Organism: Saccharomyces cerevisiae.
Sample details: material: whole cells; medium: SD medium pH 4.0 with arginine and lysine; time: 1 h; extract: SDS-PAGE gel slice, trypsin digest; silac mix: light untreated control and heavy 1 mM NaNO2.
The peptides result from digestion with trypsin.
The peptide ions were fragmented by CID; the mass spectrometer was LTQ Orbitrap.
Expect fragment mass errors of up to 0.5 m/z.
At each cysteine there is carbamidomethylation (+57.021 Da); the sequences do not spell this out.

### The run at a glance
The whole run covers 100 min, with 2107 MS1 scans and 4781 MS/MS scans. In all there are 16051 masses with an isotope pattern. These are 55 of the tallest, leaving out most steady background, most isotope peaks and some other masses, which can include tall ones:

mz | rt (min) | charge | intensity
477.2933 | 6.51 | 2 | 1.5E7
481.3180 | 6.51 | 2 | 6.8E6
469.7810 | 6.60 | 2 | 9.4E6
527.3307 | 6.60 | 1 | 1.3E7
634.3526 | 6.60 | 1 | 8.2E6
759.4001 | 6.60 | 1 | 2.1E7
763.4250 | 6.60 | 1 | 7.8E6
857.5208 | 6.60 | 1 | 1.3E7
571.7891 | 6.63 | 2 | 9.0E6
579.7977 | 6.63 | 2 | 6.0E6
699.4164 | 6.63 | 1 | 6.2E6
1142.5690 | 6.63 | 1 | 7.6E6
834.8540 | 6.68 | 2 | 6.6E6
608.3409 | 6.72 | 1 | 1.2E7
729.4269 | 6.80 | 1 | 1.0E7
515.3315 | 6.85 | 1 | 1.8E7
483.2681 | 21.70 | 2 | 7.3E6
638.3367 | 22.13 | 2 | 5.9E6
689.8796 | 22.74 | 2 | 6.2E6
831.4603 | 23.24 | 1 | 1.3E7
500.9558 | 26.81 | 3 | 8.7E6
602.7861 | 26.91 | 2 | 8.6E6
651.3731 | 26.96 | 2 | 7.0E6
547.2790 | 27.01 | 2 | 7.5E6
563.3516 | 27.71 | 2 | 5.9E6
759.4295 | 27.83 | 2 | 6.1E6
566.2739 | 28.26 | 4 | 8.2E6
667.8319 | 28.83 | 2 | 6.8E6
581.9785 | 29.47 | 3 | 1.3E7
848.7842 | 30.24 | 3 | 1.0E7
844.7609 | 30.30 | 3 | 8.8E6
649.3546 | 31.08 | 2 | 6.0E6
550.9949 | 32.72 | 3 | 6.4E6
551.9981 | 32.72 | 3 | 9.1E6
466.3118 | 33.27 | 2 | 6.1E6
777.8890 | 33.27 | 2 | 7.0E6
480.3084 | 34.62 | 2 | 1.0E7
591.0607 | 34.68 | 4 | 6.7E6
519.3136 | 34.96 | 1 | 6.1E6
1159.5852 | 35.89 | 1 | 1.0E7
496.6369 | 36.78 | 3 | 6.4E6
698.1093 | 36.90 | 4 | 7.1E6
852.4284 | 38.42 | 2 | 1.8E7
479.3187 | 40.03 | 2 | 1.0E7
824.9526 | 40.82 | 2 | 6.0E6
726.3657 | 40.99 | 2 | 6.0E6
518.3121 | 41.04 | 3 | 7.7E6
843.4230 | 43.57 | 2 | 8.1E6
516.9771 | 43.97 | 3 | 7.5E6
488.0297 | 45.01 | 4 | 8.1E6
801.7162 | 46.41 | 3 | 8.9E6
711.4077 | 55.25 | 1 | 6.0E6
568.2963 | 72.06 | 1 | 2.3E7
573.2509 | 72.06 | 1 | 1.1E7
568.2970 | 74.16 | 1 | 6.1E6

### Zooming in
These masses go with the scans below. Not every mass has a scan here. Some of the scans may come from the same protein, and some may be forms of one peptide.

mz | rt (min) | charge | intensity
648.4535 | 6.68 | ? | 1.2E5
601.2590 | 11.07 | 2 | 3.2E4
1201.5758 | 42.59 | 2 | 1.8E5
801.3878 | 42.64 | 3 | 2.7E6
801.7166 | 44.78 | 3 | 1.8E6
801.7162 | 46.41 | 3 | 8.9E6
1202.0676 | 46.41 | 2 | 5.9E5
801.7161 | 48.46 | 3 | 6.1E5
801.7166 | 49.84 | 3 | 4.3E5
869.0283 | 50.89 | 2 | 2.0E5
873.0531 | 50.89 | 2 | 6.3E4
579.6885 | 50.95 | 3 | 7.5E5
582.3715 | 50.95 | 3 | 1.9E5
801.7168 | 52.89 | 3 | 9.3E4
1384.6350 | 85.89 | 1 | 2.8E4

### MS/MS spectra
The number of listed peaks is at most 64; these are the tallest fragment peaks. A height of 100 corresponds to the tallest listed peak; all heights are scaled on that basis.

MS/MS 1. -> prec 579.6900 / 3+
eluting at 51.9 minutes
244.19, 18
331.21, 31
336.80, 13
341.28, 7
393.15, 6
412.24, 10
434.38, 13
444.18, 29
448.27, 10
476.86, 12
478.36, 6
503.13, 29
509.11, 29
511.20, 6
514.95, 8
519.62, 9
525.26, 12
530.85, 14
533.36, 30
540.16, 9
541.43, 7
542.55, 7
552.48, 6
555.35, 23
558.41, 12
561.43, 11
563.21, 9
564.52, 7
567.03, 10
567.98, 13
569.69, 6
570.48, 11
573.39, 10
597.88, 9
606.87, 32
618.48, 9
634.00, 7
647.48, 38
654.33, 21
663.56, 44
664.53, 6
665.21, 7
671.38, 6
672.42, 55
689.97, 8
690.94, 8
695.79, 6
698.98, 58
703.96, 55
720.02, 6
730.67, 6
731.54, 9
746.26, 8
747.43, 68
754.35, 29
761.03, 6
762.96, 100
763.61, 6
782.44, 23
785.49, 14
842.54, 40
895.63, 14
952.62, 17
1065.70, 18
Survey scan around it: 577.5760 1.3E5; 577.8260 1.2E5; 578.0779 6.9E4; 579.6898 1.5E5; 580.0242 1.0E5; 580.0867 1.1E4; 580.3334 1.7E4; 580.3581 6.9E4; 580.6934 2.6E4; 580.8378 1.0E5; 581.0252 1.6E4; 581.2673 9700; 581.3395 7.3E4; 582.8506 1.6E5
Peak annotations: 244.19 -> y2; 331.21 -> y3; 444.18 -> y4; 573.39 -> y5; 672.42 -> y6; 336.80 -> y6++; 785.49 -> y7; 842.54 -> y8; 478.36 -> y9++; 606.87 -> y11++; 663.56 -> y12++; 698.98 -> y13++; 762.96 -> y14++; 509.11 -> y14+++; 341.28 -> b3; 412.24 -> b4; 782.44 -> b7; 895.63 -> b8; 448.27 -> b8++; 952.62 -> b9; 476.86 -> b9++; 1065.70 -> b10; 647.48 -> b12++; 703.96 -> b13++; 747.43 -> b14++; 555.35 -> y5-H2O; 597.88 -> y11-H2O++; 689.97 -> y13-H2O++; 533.36 -> b10++ or y10-H2O++
First choice: VLQALEKIGIVEISPK [firm, 99%]
Source protein: Small ribosomal subunit protein eS19A (RPS19A, P07280) (or a close relative)

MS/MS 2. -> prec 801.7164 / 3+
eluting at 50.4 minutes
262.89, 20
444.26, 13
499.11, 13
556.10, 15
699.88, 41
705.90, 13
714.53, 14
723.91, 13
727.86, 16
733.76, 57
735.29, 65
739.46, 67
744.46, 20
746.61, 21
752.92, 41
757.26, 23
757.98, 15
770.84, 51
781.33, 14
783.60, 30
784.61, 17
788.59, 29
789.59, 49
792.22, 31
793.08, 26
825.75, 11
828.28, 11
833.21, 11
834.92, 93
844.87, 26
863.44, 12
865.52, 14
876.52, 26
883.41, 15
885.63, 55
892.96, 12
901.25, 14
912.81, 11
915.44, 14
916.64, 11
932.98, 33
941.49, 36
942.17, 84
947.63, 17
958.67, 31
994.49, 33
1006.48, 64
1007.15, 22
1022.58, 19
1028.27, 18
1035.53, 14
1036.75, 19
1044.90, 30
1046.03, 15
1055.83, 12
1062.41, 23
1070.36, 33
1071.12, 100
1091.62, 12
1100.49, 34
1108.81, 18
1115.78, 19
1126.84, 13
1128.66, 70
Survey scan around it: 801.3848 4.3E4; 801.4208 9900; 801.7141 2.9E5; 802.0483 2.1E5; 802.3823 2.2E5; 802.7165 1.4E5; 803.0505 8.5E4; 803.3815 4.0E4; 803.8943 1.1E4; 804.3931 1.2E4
Peak annotations: 735.29 -> y6; 863.44 -> y7; 901.25 -> b8; 699.88 -> b12++; 770.84 -> b14++; 834.92 -> b15++; 885.63 -> b16++; 942.17 -> b17++; 1006.48 -> b18++; 1071.12 -> b19++; 714.53 -> b19+++; 1128.66 -> b20++; 752.92 -> b20+++; 883.41 -> b8-H2O; 876.52 -> b16-H2O++
First choice: ISEN[Deamidated]GQRDLDRIAAQTLEEDE [tentative, 60%]; else ISENGQ[Deamidated]RDLDRIAAQTLEEDE [speculative, 20%]
Source protein: Small ribosomal subunit protein eS19A (RPS19A, P07280) (or a close relative)

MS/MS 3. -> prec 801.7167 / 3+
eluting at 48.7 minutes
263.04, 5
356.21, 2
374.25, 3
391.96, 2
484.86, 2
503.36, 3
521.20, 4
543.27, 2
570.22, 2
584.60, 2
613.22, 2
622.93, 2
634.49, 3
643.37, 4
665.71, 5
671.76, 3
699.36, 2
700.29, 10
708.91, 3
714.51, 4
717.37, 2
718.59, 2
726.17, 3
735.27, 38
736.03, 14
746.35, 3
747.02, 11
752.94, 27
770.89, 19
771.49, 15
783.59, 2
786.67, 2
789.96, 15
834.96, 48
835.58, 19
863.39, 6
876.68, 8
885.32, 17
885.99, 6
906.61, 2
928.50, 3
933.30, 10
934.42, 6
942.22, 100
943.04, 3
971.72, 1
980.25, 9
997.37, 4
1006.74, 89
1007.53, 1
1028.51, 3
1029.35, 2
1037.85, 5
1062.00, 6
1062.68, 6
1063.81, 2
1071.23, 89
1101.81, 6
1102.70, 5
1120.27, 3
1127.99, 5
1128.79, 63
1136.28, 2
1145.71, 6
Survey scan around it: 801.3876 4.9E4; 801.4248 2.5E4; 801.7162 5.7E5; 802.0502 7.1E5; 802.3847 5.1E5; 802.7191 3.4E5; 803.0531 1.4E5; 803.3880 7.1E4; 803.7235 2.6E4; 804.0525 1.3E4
Peak annotations: 263.04 -> y2; 521.20 -> y4; 735.27 -> y6; 863.39 -> y7; 980.25 -> y17++; 1145.71 -> y20++; 643.37 -> b11++; 700.29 -> b12++; 770.89 -> b14++; 834.96 -> b15++; 885.32 -> b16++; 942.22 -> b17++; 1006.74 -> b18++; 1071.23 -> b19++; 1128.79 -> b20++; 752.94 -> b20+++
First choice: ISEN[Deamidated]GQRDLDRIAAQTLEEDE [good, 85%]; else ISENGQ[Deamidated]RDLDRIAAQTLEEDE [speculative, 15%]
Source protein: Small ribosomal subunit protein eS19A (RPS19A, P07280) (or a close relative)

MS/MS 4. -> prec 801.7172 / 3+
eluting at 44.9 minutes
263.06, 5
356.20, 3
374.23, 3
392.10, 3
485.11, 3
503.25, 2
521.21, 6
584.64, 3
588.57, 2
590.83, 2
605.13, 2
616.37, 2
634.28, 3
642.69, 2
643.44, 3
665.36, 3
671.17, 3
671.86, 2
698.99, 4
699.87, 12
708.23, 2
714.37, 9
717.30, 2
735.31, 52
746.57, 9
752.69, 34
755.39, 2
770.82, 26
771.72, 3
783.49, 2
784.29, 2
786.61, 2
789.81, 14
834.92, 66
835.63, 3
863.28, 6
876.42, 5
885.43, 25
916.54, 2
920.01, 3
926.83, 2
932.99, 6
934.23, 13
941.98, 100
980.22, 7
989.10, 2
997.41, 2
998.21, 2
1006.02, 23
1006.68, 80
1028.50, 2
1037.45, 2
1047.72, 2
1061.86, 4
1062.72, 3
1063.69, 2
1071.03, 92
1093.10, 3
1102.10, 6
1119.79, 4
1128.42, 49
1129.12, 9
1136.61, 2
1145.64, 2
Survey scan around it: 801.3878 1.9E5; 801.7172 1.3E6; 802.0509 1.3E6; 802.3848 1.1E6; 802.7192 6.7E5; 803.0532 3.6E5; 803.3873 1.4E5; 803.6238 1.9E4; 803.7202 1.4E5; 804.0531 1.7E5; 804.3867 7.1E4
The same precursor as scan 3, but 4 min earlier. Recurring here: that scan's b19++, b20++, b20+++, y2, y4, y7, y17++ and y20++.
Peak annotations: 263.06 -> y2; 392.10 -> y3; 521.21 -> y4; 863.28 -> y7; 934.23 -> y8; 980.22 -> y17++; 1037.45 -> y18++; 1102.10 -> y19++; 1145.64 -> y20++; 643.44 -> b11++; 699.87 -> b12++; 770.82 -> b14++; 834.92 -> b15++; 885.43 -> b16++; 941.98 -> b17++; 1006.68 -> b18++; 1071.03 -> b19++; 714.37 -> b19+++; 1128.42 -> b20++; 752.69 -> b20+++; 735.31 -> y6 or b13++
First choice: ISEN[Deamidated]GQRDLDRIAAQTLEEDE [fair, 80%]; else ISENGQ[Deamidated]RDLDRIAAQTLEEDE [speculative, 10%]
Source protein: Small ribosomal subunit protein eS19A (RPS19A, P07280) (or a close relative)

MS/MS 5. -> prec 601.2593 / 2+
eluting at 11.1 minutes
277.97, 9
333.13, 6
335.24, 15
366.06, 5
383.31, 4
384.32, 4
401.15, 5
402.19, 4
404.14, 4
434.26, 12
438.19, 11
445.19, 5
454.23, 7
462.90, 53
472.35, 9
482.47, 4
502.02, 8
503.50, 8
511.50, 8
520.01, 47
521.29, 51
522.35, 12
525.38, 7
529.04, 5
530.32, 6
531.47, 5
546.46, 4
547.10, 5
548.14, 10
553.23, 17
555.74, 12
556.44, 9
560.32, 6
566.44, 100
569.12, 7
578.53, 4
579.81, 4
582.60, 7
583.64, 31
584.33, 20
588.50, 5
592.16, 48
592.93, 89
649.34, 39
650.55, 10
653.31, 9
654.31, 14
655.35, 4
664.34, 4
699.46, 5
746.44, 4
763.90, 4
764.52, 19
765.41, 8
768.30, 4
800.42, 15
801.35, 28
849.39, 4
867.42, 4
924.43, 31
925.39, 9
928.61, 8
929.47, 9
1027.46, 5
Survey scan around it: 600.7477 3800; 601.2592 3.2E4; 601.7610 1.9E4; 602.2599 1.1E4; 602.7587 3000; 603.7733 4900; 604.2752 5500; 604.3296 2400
Peak annotations: 335.24 -> y2; 434.26 -> y3; 521.29 -> y4; 649.34 -> y5; 764.52 -> y6; 924.43 -> y7; 462.90 -> y7++; 520.01 -> y8++; 438.19 -> b3; 553.23 -> b4; 768.30 -> b6; 867.42 -> b7; 1027.46 -> b8; 746.44 -> y6-H2O; 664.34 -> b5-NH3; 849.39 -> b7-H2O; 653.31 -> a5; 592.16 -> prec-H2O++; 522.35 -> y4 iso1; 765.41 -> y6 iso1; 925.39 -> y7 iso1
First choice: YNCDKSVCR [firm, 99%]
Source protein: Ubiquitin-ribosomal protein eL40A fusion protein (RPL40A, P0CH08)

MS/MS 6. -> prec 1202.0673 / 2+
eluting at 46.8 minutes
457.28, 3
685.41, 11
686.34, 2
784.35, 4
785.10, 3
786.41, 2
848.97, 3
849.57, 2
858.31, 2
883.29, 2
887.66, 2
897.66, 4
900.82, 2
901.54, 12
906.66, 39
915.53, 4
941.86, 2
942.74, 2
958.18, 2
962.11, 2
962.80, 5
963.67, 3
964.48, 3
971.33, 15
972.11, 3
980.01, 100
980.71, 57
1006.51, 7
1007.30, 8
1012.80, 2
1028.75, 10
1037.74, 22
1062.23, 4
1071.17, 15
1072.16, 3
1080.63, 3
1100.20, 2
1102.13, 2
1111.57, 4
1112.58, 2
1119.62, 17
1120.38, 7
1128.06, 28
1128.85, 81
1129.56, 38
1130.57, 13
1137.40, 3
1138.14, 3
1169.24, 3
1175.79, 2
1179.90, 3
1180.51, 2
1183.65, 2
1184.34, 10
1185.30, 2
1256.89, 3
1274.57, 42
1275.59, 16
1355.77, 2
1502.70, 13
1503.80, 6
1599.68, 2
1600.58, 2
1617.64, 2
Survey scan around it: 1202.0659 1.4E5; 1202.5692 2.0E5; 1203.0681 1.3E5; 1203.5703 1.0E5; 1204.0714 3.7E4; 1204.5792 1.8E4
The same neutral mass as scan 3, in a different charge state, but 2 min earlier. Shared peaks include that scan's b19++, b20++ and y17++.
Peak annotations: 1274.57 -> y11; 1502.70 -> y13; 1617.64 -> y14; 980.01 -> y17++; 1037.74 -> y18++; 1102.13 -> y19++; 786.41 -> b7; 901.54 -> b8; 1129.56 -> b10; 1071.17 -> b19++; 1128.85 -> b20++; 1028.75 -> y18-H2O++; 1111.57 -> b10-H2O; 1119.62 -> b20-H2O++; 1130.57 -> b10 iso1; 1275.59 -> y11 iso1; 1503.80 -> y13 iso1
First choice: ISEN[Deamidated]GQRDLDRIAAQTLEEDE [good, 95%]
Source protein: Small ribosomal subunit protein eS19A (RPS19A, P07280) (or a close relative)

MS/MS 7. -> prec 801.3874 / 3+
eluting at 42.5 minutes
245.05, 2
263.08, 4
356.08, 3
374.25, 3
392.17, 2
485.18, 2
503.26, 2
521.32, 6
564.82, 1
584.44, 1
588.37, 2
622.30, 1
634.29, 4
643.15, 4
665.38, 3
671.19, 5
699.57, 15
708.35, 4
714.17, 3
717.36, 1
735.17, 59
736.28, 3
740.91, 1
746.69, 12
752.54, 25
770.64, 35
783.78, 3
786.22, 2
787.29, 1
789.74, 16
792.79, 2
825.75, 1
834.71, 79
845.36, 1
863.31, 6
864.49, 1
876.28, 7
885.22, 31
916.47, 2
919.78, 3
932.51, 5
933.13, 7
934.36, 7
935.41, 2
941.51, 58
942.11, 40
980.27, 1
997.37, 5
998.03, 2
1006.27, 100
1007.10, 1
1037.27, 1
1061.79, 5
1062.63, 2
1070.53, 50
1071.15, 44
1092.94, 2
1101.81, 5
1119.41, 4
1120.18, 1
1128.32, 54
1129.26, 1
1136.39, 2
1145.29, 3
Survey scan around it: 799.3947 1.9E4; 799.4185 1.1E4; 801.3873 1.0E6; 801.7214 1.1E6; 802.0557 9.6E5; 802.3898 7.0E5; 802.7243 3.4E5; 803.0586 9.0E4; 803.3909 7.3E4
Against scan 3, this peptide measures about 0.99 Da lighter. Shared peaks include scan 3's b14++, b15++, b16++, b18++, y2, y4, y7 and y20++.
Peak annotations: 263.08 -> y2; 392.17 -> y3; 521.32 -> y4; 634.29 -> y5; 863.31 -> y7; 934.36 -> y8; 1101.81 -> y19++; 1145.29 -> y20++; 699.57 -> b12++; 770.64 -> b14++; 834.71 -> b15++; 885.22 -> b16++; 941.51 -> b17++; 1006.27 -> b18++; 1070.53 -> b19++; 245.05 -> y2-H2O; 503.26 -> y4-H2O; 932.51 -> b17-H2O++; 735.17 -> y6 or b13++; 746.69 -> b20-H2O+++ or b20-NH3+++; 1128.32 -> b20++ or b10; 864.49 -> y7 iso1; 935.41 -> y8 iso1
First choice: ISENGQRDLDRIAAQTLEEDE [firm, 99%]
Source protein: Small ribosomal subunit protein eS19A (RPS19A, P07280) (or a close relative)

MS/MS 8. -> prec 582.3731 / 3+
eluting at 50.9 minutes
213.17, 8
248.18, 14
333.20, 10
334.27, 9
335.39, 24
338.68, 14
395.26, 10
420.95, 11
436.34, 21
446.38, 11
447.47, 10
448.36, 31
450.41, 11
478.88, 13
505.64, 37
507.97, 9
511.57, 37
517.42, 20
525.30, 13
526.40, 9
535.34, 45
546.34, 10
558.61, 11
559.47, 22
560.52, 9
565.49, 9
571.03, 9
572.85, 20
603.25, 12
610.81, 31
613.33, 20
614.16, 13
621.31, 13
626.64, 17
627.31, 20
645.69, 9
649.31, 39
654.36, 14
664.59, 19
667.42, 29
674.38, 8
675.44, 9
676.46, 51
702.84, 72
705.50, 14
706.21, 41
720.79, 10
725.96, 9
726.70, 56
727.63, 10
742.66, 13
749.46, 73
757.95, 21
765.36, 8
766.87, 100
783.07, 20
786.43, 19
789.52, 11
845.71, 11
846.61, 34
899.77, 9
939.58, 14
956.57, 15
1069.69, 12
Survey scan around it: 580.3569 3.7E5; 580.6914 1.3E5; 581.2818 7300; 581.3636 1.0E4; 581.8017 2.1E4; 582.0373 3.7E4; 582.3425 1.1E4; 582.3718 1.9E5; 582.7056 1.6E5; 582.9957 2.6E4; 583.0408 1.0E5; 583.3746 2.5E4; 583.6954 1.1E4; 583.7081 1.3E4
Relative to scan 1, this peptide measures about 8.05 Da heavier. Moved by the same mass, divided by the ion's charge: that scan's y11++ to 610.81, y12++ to 667.42, y13++ to 702.84, y14++ to 766.87.
Peak annotations: 248.18 -> y2; 335.39 -> y3; 448.36 -> y4; 676.46 -> y6; 789.52 -> y7; 846.61 -> y8; 546.34 -> y10++; 610.81 -> y11++; 667.42 -> y12++; 702.84 -> y13++; 766.87 -> y14++; 213.17 -> b2; 525.30 -> b5; 654.36 -> b6; 899.77 -> b8; 450.41 -> b8++; 956.57 -> b9; 478.88 -> b9++; 1069.69 -> b10; 535.34 -> b10++; 649.31 -> b12++; 706.21 -> b13++; 749.46 -> b14++; 395.26 -> b4-NH3 or y7++
First choice: VLQALEK[Label:2H(4)]IGIVEISPK[Label:2H(4)] [firm, 99%]
Source protein: Small ribosomal subunit protein eS19A (RPS19A, P07280) (or a close relative)

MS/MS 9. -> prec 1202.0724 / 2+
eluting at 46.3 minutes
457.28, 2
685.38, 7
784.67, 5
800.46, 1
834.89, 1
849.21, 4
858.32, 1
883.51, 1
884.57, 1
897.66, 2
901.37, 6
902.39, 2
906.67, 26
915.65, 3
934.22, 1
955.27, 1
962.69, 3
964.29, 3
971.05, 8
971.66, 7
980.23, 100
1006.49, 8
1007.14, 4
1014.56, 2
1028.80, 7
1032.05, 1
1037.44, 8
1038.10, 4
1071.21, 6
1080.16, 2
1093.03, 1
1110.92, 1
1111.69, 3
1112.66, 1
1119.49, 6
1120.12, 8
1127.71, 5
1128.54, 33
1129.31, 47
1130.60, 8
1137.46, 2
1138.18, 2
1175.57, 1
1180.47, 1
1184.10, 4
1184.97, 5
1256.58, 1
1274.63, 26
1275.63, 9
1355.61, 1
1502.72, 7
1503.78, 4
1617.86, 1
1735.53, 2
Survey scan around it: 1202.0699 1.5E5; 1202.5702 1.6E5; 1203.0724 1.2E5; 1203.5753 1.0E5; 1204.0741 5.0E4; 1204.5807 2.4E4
Same neutral mass as scan 3, at another charge, but 2 min earlier. The peaks in common include scan 3's b18++, b19++, b20++ and y17++.
Peak annotations: 1274.63 -> y11; 1502.72 -> y13; 980.23 -> y17++; 1037.44 -> y18++; 901.37 -> b8; 1129.31 -> b10; 1006.49 -> b18++; 1071.21 -> b19++; 1128.54 -> b20++; 971.05 -> y17-H2O++; 902.39 -> b8 iso1; 1275.63 -> y11 iso1; 1503.78 -> y13 iso1
First choice: ISEN[Deamidated]GQRDLDRIAAQTLEEDE [good, 95%]
Source protein: Small ribosomal subunit protein eS19A (RPS19A, P07280) (or a close relative)

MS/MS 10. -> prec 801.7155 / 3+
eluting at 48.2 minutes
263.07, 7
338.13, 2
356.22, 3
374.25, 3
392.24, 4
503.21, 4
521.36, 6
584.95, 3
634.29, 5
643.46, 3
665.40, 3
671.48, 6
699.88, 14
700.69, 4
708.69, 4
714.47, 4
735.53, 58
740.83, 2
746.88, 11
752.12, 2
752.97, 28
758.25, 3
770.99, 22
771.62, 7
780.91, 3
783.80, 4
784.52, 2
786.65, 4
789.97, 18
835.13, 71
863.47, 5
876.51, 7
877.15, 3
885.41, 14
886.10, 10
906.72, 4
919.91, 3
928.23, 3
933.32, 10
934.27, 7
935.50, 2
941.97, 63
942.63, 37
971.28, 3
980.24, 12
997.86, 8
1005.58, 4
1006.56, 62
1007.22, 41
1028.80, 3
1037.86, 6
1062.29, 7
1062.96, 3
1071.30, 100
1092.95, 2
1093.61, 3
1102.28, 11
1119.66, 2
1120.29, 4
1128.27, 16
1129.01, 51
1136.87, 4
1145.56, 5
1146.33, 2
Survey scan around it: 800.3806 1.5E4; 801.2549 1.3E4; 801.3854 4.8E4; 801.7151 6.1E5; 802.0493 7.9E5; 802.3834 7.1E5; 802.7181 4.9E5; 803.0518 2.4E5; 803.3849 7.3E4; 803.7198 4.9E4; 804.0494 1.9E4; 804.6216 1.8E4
Same precursor as scan 3. The peaks in common include that scan's b18++, b19++, b20++, b20+++, y2, y7, y17++ and y20++.
Peak annotations: 263.07 -> y2; 392.24 -> y3; 863.47 -> y7; 980.24 -> y17++; 1102.28 -> y19++; 1145.56 -> y20++; 643.46 -> b11++; 699.88 -> b12++; 735.53 -> b13++; 770.99 -> b14++; 835.13 -> b15++; 885.41 -> b16++; 941.97 -> b17++; 1006.56 -> b18++; 1071.30 -> b19++; 1129.01 -> b20++; 752.97 -> b20+++; 933.32 -> b17-H2O++ or b17-NH3++; 997.86 -> b18-H2O++ or b18-NH3++
First choice: ISEN[Deamidated]GQRDLDRIAAQTLEEDE [fair, 80%]; else ISENGQ[Deamidated]RDLDRIAAQTLEEDE [speculative, 10%]
Source protein: Small ribosomal subunit protein eS19A (RPS19A, P07280) (or a close relative)

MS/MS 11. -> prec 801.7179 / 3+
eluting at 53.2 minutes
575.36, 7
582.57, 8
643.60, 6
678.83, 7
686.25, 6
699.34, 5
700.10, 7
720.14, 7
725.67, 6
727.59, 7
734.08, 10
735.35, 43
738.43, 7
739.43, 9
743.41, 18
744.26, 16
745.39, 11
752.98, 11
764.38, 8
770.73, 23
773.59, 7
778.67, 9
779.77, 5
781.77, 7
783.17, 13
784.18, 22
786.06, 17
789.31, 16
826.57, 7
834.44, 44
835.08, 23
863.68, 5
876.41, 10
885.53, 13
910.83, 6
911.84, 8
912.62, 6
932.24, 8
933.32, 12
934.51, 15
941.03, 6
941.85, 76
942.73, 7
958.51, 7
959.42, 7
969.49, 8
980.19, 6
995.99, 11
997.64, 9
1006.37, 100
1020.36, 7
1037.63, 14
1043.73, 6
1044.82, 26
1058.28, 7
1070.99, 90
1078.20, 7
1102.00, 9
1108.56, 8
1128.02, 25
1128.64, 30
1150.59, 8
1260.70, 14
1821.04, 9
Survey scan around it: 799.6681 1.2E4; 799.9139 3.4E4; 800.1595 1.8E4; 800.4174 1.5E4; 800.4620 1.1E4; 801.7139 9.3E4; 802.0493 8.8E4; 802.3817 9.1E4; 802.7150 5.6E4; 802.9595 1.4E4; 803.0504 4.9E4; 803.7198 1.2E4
The same neutral mass as scan 9, in a different charge state, but 7 min later. Shared peaks include that scan's b18++, b19++, b20++, y17++ and y18++.
Peak annotations: 735.35 -> y6; 934.51 -> y8; 980.19 -> y17++; 1037.63 -> y18++; 1102.00 -> y19++; 764.38 -> y20+++; 643.60 -> b11++; 700.10 -> b12++; 770.73 -> b14++; 834.44 -> b15++; 885.53 -> b16++; 941.85 -> b17++; 1006.37 -> b18++; 1070.99 -> b19++; 1128.64 -> b20++; 752.98 -> b20+++; 876.41 -> b16-H2O++; 997.64 -> b18-H2O++ or b9-NH3
First choice: ISEN[Deamidated]GQRDLDRIAAQTLEEDE [good, 85%]; else ISENGQ[Deamidated]RDLDRIAAQTLEEDE [speculative, 10%]
Source protein: Small ribosomal subunit protein eS19A (RPS19A, P07280) (or a close relative)

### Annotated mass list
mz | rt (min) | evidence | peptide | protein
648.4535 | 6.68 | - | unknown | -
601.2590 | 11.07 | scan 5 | YNCDKSVCR | RPL40A
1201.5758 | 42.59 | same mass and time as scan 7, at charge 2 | ISENGQRDLDRIAAQTLEEDE | RPS19A (or a close relative)
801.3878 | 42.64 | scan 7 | ISENGQRDLDRIAAQTLEEDE | RPS19A (or a close relative)
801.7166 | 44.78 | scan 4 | ISEN[Deamidated]GQRDLDRIAAQTLEEDE (site uncertain) | RPS19A (or a close relative)
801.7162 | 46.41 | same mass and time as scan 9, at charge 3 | ISEN[Deamidated]GQRDLDRIAAQTLEEDE | RPS19A (or a close relative)
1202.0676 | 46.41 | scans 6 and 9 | ISEN[Deamidated]GQRDLDRIAAQTLEEDE | RPS19A (or a close relative)
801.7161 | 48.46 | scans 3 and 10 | ISEN[Deamidated]GQRDLDRIAAQTLEEDE (site uncertain) | RPS19A (or a close relative)
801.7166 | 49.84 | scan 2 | ISEN[Deamidated]GQRDLDRIAAQTLEEDE (site uncertain) | RPS19A (or a close relative)
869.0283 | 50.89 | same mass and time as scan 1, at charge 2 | VLQALEKIGIVEISPK | RPS19A (or a close relative)
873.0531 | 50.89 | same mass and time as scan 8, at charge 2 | VLQALEK[Label:2H(4)]IGIVEISPK[Label:2H(4)] | RPS19A (or a close relative)
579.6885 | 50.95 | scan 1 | VLQALEKIGIVEISPK | RPS19A (or a close relative)
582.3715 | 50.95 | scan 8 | VLQALEK[Label:2H(4)]IGIVEISPK[Label:2H(4)] | RPS19A (or a close relative)
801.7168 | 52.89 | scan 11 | ISEN[Deamidated]GQRDLDRIAAQTLEEDE (site uncertain) | RPS19A (or a close relative)
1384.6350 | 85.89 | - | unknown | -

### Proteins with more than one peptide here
- Scans 1, 2, 3, 4, 6, 7, 8, 9, 10 and 11: 2 peptides of Small ribosomal subunit protein eS19A (RPS19A, P07280). These scans cover residues 104-119 and 124-144 of its 144 residues. Each could also come from a close relative.